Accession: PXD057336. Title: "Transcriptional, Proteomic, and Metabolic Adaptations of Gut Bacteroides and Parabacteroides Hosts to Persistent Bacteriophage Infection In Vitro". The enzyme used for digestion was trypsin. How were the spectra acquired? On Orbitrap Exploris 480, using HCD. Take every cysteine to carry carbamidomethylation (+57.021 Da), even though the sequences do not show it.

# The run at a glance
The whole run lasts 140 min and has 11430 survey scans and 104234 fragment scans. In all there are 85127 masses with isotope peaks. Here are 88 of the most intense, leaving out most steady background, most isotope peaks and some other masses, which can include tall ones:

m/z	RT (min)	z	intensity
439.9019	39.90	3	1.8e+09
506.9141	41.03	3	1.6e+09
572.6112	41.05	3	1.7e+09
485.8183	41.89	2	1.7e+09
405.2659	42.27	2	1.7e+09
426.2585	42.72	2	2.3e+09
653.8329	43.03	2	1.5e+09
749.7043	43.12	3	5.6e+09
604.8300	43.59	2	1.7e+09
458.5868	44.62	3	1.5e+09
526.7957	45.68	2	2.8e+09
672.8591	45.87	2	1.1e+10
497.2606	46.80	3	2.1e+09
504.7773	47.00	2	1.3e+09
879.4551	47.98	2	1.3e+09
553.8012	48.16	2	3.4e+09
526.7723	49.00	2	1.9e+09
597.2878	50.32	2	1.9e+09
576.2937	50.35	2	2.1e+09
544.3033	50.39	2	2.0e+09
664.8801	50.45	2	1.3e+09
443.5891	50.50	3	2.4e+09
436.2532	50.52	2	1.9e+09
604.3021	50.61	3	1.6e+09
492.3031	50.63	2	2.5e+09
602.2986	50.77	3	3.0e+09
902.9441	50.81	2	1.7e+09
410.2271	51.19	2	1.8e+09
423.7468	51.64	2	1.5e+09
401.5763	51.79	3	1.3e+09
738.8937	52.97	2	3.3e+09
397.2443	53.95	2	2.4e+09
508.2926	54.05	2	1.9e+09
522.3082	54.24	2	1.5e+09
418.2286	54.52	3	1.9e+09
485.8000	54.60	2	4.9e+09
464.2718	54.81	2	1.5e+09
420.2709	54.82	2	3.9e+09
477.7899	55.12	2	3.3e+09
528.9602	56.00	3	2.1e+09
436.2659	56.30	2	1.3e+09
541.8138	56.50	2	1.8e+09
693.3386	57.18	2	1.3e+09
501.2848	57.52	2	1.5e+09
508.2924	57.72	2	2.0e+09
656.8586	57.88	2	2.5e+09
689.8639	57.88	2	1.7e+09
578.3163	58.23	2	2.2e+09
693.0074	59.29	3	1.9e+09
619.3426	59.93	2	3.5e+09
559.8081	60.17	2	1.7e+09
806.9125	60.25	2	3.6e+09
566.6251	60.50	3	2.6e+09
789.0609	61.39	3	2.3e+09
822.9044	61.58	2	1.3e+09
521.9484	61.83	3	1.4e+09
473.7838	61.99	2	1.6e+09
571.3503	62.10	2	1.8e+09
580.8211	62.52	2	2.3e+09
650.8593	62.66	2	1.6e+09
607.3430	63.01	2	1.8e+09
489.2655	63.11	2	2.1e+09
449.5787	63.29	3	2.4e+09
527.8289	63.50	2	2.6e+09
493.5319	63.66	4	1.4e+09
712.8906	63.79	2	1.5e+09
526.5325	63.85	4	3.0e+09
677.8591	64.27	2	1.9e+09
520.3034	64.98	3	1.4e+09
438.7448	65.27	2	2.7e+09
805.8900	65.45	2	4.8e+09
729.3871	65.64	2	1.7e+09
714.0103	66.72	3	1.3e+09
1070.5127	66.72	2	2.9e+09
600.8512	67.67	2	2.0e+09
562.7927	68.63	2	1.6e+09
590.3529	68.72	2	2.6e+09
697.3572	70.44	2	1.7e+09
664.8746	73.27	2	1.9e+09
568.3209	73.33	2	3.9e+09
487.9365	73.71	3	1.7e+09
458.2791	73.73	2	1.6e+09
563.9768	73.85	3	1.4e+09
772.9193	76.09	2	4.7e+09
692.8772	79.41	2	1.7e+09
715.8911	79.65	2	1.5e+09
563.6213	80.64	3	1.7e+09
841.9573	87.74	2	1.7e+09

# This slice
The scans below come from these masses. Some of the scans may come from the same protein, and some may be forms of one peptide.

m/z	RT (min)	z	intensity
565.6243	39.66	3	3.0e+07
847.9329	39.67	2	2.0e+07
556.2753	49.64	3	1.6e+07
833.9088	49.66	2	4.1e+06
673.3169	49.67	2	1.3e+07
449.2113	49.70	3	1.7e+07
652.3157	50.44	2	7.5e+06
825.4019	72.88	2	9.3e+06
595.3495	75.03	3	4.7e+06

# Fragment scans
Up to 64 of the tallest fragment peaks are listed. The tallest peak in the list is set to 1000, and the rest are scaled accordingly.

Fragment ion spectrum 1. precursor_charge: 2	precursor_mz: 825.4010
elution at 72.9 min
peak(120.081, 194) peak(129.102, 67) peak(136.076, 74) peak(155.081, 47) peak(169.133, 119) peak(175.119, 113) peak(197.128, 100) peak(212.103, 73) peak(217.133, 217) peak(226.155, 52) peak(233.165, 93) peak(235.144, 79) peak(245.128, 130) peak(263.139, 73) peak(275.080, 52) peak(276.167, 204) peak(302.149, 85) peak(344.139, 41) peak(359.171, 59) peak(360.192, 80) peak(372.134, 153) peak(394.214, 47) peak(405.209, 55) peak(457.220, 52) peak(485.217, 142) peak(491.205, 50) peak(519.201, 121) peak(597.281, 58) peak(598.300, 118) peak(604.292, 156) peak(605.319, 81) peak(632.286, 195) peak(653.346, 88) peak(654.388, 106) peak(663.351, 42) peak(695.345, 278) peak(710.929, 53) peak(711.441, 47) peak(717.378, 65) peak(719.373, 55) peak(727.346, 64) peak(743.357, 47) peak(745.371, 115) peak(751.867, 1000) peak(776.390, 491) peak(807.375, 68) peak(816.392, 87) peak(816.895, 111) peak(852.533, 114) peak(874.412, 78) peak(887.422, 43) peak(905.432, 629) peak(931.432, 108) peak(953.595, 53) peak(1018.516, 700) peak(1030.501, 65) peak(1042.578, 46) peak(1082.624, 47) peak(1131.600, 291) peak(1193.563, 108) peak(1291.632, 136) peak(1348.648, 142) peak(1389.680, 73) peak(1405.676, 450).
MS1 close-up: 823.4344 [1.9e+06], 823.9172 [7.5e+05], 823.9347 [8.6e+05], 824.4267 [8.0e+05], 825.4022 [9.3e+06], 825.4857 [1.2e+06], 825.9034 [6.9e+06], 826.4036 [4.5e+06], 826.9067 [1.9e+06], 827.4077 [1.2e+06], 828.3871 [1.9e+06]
Top hit: FPGGCIIEGNSLETR
Confidence: 0.99
Runners-up: none
Peak assignments: imm. F 120.081, internal PG 155.081, y1 175.119, internal PGG 212.103, a2 217.133, b2 245.128, internal GGC 275.080, y2 276.167, b3 302.149, b4 359.171, internal PGGC 372.134, y3 405.209, internal PGGCI 485.217, a5 491.205, b5 519.201, internal PGGCII 598.300, a6 604.292, y5 605.319, b6 632.286, a7 717.378, y6 719.373, y14-NH3++ 743.357, b7 745.371, y14++ 751.867, y7 776.390, precursor-H2O++ 816.392, precursor-NH3++ 816.895, b8 874.412, y8-H2O 887.422, y8 905.432, b9 931.432, y9 1018.516, y10 1131.600, y11 1291.632, y12 1348.648, y13 1405.676

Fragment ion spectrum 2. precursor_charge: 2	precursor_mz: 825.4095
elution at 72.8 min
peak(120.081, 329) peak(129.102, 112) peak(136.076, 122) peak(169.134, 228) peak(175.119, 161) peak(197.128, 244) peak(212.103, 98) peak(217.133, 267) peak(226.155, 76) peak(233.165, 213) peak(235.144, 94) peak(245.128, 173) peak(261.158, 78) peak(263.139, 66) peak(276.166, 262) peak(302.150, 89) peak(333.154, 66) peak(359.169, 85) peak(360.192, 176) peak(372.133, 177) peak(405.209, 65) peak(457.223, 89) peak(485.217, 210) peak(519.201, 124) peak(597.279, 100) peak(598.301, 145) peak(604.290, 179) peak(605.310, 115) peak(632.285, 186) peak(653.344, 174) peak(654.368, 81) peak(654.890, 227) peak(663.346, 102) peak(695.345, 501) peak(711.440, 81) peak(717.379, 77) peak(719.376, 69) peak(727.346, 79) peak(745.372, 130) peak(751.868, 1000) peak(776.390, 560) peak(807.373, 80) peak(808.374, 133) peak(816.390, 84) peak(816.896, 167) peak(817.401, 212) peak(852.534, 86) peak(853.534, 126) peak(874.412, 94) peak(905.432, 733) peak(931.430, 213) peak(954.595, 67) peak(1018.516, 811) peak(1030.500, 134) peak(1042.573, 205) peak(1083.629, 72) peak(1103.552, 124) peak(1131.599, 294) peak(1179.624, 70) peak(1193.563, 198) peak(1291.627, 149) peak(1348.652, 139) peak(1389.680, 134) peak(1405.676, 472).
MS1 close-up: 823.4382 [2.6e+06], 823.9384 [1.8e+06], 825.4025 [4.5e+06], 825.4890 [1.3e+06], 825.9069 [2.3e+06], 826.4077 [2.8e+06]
Same precursor as scan 1 and at about the same time. Shared peaks include that scan's y7, y8, y9, y10, y11, y12, y13 and y14++.
Top hit: FPGGCIIEGNSLETR
Confidence: 0.90
Runners-up: none
Peak assignments: imm. F 120.081, y1 175.119, internal PGG 212.103, a2 217.133, b2 245.128, y2 276.166, b3 302.150, b4 359.169, internal PGGC 372.133, y3 405.209, internal PGGCI 485.217, b5 519.201, internal PGGCII 598.301, a6 604.290, b6 632.285, a7 717.379, b7 745.372, y14++ 751.868, y7 776.390, precursor-H2O++ 816.390, b8 874.412, y8 905.432, b9 931.430, y9 1018.516, y10 1131.599, y11 1291.627, y12 1348.652, y13 1405.676

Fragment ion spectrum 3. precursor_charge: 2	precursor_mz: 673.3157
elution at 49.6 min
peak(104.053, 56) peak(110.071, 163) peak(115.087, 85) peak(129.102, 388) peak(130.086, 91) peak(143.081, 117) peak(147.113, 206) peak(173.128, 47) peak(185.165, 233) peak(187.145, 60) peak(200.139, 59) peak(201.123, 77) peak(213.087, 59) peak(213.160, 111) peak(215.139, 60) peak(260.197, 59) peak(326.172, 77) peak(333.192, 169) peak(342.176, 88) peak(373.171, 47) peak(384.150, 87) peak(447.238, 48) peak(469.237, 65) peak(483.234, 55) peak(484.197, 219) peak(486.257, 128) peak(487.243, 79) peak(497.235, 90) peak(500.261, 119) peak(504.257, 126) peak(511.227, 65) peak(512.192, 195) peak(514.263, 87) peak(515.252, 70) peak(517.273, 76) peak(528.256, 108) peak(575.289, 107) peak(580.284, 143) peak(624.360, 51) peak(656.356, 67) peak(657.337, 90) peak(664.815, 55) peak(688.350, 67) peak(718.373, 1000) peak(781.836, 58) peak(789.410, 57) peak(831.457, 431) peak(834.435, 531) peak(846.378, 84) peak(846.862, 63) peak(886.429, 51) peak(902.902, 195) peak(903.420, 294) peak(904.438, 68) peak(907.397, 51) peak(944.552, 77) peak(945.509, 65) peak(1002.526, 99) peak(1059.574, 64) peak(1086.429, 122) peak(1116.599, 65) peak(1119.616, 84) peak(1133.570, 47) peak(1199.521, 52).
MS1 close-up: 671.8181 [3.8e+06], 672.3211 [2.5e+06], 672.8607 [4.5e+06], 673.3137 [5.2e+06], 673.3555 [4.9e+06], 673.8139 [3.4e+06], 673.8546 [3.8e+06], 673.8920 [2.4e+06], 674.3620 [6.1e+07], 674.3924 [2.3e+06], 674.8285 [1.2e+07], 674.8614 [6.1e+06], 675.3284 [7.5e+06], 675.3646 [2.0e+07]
Top hit: ADMGHPESFNLK
Confidence: 0.90
Runners-up: none
Peak assignments: imm. M 104.053, imm. H 110.071, y1-H2O 129.102, y1-NH3 130.086, y1 147.113, y2 260.197, a5 484.197, y8++ 486.257, b5 512.192, y10++ 580.284, y7 834.435, b10 1086.429, b11 1199.521

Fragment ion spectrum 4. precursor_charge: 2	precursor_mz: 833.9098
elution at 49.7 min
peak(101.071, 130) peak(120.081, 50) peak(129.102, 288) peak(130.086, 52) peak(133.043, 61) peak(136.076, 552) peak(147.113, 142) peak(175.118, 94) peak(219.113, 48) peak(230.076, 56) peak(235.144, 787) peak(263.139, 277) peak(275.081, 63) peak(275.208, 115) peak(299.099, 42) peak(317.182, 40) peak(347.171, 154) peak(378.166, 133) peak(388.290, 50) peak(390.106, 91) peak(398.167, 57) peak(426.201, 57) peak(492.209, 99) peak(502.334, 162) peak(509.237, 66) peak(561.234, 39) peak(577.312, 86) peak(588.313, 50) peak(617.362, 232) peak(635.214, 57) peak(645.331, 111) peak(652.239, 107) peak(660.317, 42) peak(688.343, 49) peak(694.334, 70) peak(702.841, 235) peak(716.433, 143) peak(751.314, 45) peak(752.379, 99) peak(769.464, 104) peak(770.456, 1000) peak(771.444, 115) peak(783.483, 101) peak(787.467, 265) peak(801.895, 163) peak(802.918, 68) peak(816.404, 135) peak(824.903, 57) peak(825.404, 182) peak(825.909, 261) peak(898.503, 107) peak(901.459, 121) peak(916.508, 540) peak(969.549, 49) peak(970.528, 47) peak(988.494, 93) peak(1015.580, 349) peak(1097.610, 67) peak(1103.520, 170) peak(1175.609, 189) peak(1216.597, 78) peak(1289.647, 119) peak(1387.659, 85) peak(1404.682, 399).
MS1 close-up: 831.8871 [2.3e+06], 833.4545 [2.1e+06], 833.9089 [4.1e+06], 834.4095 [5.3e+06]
Top hit: YVDNCVEAVDNLKK
Confidence: 0.99
Runners-up: none
Peak assignments: y1-H2O 129.102, y1-NH3 130.086, imm. C(cam) 133.043, imm. Y 136.076, y1 147.113, internal DN 230.076, a2 235.144, b2 263.139, internal NC 275.081, y2 275.208, b3 378.166, y3 388.290, internal DNC 390.106, b4 492.209, y4 502.334, y10++ 588.313, y5 617.362, b5-NH3 635.214, y11++ 645.331, b5 652.239, y12-NH3++ 694.334, y12++ 702.841, y6 716.433, b6 751.314, y13++ 752.379, y7-H2O 769.464, y7 787.467, precursor-H2O++ 824.903, precursor-NH3++ 825.404, precursor-NH3++ 13C 825.909, y8-H2O 898.503, y8 916.508, y9 1015.580, y10 1175.609, y11 1289.647, y12-NH3 1387.659, y12 1404.682

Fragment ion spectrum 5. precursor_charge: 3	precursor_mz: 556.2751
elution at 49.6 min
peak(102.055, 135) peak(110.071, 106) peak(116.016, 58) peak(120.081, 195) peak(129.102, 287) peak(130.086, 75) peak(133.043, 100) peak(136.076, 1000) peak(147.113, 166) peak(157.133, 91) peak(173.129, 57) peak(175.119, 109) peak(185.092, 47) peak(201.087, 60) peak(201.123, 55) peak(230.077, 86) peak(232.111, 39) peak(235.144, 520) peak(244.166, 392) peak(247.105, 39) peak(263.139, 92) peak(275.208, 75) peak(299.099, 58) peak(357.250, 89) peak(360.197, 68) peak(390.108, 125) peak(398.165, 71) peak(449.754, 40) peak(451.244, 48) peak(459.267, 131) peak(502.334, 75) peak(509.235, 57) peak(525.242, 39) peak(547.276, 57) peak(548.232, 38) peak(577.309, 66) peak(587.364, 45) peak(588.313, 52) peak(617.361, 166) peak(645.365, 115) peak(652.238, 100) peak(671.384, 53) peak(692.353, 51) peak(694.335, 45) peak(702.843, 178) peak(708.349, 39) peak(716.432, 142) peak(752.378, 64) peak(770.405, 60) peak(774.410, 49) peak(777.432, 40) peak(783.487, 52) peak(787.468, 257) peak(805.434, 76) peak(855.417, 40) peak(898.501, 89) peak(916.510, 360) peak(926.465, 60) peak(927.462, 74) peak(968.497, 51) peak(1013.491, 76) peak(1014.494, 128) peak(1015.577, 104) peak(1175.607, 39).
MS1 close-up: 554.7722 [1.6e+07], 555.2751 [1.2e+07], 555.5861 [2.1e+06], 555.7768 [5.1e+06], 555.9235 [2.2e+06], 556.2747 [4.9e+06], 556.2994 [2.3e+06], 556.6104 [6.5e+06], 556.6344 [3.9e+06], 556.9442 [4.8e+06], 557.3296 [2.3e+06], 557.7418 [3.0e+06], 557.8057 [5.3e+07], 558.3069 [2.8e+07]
The same neutral mass as scan 4, at another charge and at about the same time. Shared peaks include that scan's y6, y7, y8, y9, y10, y10++, y12++ and y13++.
Top hit: YVDNCVEAVDNLKK
Confidence: 0.99
Runners-up: none
Peak assignments: imm. E 102.055, y1-H2O 129.102, y1-NH3 130.086, imm. C(cam) 133.043, imm. Y 136.076, y1 147.113, internal EA 201.087, internal DN 230.077, a2 235.144, b2 263.139, y2 275.208, internal DNC 390.108, y8-H2O++ 449.754, y4 502.334, y10++ 588.313, y5 617.361, b5 652.238, y12-NH3++ 694.335, y12++ 702.843, y6 716.432, y13++ 752.378, y7 787.468, y8-H2O 898.501, y8 916.510, y9 1015.577, y10 1175.607

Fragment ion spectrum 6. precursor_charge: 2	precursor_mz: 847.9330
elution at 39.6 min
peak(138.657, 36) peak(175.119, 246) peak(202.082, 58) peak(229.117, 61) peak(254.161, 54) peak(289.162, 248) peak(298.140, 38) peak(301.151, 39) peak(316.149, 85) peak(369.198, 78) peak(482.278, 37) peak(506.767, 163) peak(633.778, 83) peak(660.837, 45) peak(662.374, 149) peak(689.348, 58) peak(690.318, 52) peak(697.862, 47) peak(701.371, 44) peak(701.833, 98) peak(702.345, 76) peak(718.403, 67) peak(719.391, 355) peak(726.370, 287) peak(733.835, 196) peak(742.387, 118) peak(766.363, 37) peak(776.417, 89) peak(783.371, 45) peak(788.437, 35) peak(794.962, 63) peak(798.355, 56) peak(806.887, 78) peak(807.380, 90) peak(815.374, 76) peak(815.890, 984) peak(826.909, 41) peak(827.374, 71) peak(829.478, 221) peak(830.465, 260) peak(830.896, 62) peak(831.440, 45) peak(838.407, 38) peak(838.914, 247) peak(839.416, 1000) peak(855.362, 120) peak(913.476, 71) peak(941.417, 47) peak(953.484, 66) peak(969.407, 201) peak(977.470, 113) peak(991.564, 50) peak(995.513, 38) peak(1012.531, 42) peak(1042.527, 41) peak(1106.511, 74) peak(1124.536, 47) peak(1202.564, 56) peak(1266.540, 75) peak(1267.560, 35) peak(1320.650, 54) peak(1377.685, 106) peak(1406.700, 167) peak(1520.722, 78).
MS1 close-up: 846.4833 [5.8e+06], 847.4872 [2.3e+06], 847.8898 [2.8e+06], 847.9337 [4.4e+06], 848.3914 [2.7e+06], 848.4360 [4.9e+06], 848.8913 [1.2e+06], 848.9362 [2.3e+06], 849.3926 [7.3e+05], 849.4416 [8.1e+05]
Top hit: NSVGPVENRPLNENR
Confidence: 0.90
Runners-up: none
Peak assignments: y1 175.119, b2 202.082, y2 289.162, b3 301.151, y8++ 506.767, y11-NH3++ 660.837, y12-NH3++ 689.348, y12++ 697.862, y6 742.387, precursor-NH3++ 839.416, b9 953.484, y8-NH3 995.513, y8 1012.531, y9-NH3 1124.536, y11-NH3 1320.650, y12-NH3 1377.685, b13 1406.700
Probably co-isolated: VESLCEHNPM(ox)LGHR [z=2] - b2 229.117, b3 316.149, y3 369.198, y6 726.370, b7 855.362, b8 969.407, y8 977.470, y9 1106.511, y10 1266.540

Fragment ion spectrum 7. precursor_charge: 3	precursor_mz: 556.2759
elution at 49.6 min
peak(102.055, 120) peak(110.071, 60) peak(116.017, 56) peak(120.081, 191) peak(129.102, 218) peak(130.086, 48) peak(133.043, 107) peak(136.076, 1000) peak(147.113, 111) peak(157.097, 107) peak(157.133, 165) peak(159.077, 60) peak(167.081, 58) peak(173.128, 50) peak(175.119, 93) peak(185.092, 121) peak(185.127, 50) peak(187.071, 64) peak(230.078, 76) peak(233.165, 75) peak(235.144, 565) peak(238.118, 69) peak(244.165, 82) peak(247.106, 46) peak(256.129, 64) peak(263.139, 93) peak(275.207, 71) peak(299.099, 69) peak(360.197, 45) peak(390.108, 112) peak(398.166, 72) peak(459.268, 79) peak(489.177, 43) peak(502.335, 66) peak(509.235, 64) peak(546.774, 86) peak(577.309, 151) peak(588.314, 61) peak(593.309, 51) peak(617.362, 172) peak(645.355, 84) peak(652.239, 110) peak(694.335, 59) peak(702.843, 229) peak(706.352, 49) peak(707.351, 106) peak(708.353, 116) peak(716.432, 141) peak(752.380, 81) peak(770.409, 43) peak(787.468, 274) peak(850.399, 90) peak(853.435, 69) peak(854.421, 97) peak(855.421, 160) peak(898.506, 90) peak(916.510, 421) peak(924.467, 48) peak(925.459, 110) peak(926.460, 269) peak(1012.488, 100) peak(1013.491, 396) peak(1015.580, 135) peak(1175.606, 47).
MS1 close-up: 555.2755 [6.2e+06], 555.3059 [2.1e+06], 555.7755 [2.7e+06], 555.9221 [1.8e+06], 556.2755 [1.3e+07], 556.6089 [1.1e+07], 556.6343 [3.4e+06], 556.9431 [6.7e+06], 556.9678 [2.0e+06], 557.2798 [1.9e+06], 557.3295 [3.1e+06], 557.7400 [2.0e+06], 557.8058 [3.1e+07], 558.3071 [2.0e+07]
Same neutral mass as scan 4, in a different charge state and at about the same time. The peaks in common include that scan's y6, y7, y8, y9, y10, y10++, y12++ and y13++.
Top hit: YVDNCVEAVDNLKK
Confidence: 0.99
Runners-up: none
Peak assignments: imm. E 102.055, y1-H2O 129.102, y1-NH3 130.086, imm. C(cam) 133.043, imm. Y 136.076, y1 147.113, internal DN 230.078, a2 235.144, b2 263.139, y2 275.207, internal DNC 390.108, internal VDNC 489.177, y4 502.335, y10++ 588.314, y5 617.362, b5 652.239, y12-NH3++ 694.335, y12++ 702.843, y6 716.432, y13++ 752.380, y7 787.468, y8-H2O 898.506, y8 916.510, y9 1015.580, y10 1175.606

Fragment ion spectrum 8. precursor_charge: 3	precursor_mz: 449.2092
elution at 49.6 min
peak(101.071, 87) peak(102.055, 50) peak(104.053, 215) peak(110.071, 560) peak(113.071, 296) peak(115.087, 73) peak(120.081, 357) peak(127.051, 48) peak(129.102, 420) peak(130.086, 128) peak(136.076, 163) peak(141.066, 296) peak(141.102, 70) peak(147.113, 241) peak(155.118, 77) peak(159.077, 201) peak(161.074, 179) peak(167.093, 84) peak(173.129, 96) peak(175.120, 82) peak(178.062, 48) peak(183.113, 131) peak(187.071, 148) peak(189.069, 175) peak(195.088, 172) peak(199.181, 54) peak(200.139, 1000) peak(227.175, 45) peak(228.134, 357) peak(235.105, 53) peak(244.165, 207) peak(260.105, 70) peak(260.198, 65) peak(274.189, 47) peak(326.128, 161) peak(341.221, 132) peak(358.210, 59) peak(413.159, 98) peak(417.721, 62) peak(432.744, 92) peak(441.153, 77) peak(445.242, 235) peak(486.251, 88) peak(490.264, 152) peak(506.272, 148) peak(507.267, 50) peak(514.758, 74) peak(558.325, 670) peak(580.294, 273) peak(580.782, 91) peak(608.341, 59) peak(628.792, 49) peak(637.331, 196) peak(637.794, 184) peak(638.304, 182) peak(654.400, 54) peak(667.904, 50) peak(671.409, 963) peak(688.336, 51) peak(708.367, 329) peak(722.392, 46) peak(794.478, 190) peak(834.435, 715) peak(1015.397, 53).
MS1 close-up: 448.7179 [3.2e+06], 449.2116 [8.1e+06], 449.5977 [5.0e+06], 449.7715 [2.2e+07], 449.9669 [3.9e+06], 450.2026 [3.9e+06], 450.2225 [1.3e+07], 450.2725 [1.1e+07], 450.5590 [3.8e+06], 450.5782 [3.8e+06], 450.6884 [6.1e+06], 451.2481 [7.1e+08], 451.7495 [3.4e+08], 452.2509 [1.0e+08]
Same neutral mass as scan 3, in a different charge state and at about the same time. Shared peaks include that scan's y1, y2, y7 and y8++.
Top hit: ADMGHPESFNLK
Confidence: 0.90
Runners-up: none
Peak assignments: imm. E 102.055, imm. M 104.053, imm. H 110.071, imm. F 120.081, y1-H2O 129.102, y1-NH3 130.086, y1 147.113, a2 159.077, b2 187.071, y2 260.198, internal MGH 326.128, b8++ 413.159, y7++ 417.721, internal DMGH 441.153, y8++ 486.251, y9++ 514.758, y5 608.341, y11-H2O++ 628.792, y11++ 637.794, y7 834.435
Probably co-isolated: GMAFSEVR [z=2] - y1 175.120, b2 189.069, b3 260.105, y2 274.189, y4 490.264, y5 637.331, y6 708.367

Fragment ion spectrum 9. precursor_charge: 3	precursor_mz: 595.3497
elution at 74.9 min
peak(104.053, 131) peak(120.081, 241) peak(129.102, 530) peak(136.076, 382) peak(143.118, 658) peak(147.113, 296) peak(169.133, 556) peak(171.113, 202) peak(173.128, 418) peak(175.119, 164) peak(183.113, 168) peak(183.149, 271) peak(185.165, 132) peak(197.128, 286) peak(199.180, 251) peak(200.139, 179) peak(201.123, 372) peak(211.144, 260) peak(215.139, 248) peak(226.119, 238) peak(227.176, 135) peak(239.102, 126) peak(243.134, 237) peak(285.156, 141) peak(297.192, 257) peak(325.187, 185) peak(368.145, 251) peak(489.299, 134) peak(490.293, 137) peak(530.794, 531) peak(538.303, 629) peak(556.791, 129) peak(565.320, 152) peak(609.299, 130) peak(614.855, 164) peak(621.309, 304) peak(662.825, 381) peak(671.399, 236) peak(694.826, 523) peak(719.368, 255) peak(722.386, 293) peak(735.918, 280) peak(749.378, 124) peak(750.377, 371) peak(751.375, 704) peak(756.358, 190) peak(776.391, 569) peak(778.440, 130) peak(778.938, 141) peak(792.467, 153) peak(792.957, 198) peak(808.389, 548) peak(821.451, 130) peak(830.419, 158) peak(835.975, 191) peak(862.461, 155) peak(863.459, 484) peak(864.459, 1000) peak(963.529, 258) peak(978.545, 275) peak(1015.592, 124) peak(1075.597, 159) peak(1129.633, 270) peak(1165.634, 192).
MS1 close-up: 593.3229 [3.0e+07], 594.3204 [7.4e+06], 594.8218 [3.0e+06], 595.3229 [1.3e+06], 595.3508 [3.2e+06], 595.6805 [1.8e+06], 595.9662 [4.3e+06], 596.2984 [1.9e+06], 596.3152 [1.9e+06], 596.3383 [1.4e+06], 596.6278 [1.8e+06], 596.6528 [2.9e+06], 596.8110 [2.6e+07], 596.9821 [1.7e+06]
Top hit: LSIELVNSNAQNLLKK
Confidence: 0.99
Runners-up: none
Peak assignments: y1-H2O 129.102, y1 147.113, a2 173.128, b2-H2O 183.113, b2 201.123, y10++ 565.320, y11++ 614.855, y12++ 671.399, y13++ 735.918, y14++ 792.467, y15++ 835.975, y9 1015.592, y10 1129.633

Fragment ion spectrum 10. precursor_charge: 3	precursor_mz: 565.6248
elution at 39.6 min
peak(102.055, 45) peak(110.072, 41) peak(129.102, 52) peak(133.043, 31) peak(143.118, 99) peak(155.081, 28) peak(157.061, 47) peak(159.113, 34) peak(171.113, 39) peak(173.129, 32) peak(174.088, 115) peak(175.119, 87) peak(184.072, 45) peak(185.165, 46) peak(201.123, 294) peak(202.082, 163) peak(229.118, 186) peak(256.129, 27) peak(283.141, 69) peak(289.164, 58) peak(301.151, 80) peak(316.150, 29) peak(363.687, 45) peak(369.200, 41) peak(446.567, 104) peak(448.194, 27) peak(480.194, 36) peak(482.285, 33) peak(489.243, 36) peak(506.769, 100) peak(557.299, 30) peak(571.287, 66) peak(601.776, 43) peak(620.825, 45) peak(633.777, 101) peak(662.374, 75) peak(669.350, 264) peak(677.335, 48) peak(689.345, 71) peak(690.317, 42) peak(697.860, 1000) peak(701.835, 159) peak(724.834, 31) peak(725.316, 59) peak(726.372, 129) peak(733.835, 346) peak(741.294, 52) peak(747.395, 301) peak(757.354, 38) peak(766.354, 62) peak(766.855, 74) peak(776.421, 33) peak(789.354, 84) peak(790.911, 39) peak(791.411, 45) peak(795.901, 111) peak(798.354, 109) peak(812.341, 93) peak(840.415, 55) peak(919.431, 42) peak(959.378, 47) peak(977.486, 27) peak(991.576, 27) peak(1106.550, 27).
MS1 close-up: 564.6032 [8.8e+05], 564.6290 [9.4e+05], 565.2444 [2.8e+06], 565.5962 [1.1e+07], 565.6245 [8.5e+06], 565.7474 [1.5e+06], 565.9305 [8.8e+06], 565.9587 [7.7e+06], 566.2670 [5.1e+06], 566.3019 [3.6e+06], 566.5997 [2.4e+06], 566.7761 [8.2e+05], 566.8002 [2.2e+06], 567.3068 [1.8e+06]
Same neutral mass as scan 6, in a different charge state and at about the same time. The peaks in common include scan 6's b2, b3, y1, y2, y8++ and y12++.
Top hit: NSVGPVENRPLNENR
Confidence: 0.99
Runners-up: none
Peak assignments: imm. E 102.055, internal GP 155.081, a2 174.088, y1 175.119, b2-H2O 184.072, b2 202.082, b3-H2O 283.141, y2 289.164, b3 301.151, y8++ 506.769, y9++ 571.287, y10++ 620.825, y11++ 669.350, y12-NH3++ 689.345, y12++ 697.860, y13++ 747.395, y14++ 790.911, y14++ 13C 791.411
Probably co-isolated: VESLCEHNPM(ox)LGHR [z=3] - b2 229.118, b3 316.150, y3 369.200, y4 482.285, y6 726.372, y7 840.415

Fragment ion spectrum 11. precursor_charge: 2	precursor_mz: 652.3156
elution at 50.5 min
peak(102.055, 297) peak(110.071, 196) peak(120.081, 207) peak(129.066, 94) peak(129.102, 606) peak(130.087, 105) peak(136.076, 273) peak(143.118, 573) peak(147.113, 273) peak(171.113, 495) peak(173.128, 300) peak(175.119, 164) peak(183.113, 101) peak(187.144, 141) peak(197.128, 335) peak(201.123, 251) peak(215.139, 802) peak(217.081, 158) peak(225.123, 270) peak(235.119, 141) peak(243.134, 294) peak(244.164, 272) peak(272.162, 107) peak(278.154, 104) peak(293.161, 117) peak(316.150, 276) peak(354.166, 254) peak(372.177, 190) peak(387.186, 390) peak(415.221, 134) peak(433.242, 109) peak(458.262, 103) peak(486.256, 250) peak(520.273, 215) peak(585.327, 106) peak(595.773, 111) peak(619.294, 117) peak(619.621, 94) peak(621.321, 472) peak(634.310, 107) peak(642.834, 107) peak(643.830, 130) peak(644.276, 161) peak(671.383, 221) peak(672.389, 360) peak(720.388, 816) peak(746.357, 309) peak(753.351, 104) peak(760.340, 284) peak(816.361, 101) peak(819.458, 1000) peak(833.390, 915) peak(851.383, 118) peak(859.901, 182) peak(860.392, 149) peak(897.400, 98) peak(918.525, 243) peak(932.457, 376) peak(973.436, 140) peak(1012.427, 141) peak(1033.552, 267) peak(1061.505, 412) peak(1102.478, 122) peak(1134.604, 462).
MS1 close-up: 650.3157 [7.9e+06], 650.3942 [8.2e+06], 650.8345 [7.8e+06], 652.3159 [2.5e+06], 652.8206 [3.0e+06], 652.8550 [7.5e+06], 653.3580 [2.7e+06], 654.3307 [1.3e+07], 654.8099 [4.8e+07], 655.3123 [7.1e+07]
Top hit: EIEVSGNNWQK
Confidence: 0.99
Runners-up: none
Peak assignments: a1 102.055, y1-H2O 129.102, y1-NH3 130.087, y1 147.113, a2 215.139, b2-H2O 225.123, b2 243.134, internal EVS 316.150, b3-H2O 354.166, b3 372.177, y6 746.357, y7-NH3 816.361, y7 833.390, y8 932.457, b9-NH3 1012.427, y9 1061.505
Probably co-isolated: AVTDVVVTSTNAK [z=2] - b2 171.113, b3 272.162, b4 387.186, y4 433.242, b5 486.256, y5 520.273, b6 585.327, y6 621.321, y7 720.388, y8 819.458, y9 918.525, y10 1033.552, y11 1134.604

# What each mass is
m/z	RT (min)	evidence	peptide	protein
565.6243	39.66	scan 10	NSVGPVENRPLNENR	non-reducing end alpha-L-arabinofuranosidase (A0A4Q5HIC7)
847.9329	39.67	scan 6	NSVGPVENRPLNENR	non-reducing end alpha-L-arabinofuranosidase (A0A4Q5HIC7)
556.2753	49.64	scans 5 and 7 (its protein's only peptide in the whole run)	YVDNCVEAVDNLKK	RNA methyltransferase, TrmH family (A0A139LIQ2) (rests on one peptide)
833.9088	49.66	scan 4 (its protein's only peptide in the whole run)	YVDNCVEAVDNLKK	RNA methyltransferase, TrmH family (A0A139LIQ2) (rests on one peptide)
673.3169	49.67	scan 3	ADMGHPESFNLK	non-reducing end alpha-L-arabinofuranosidase (A0A4Q5HIC7)
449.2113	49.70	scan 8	ADMGHPESFNLK	non-reducing end alpha-L-arabinofuranosidase (A0A4Q5HIC7)
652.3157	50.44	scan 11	EIEVSGNNWQK	non-reducing end alpha-L-arabinofuranosidase (A0A4Q5HIC7)
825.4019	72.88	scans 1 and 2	FPGGCIIEGNSLETR	non-reducing end alpha-L-arabinofuranosidase (A0A4Q5HIC7)
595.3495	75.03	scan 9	LSIELVNSNAQNLLKK	non-reducing end alpha-L-arabinofuranosidase (A0A4Q5HIC7)

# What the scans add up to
- Scans 1, 2, 3, 6, 8, 9, 10 and 11: 5 peptides of non-reducing end alpha-L-arabinofuranosidase (EAJ06_06930, A0A4Q5HIC7, Bacteroides intestinalis). These scans cover residues 140-166, 230-244, 249-263 and 348-359 of its 643 residues.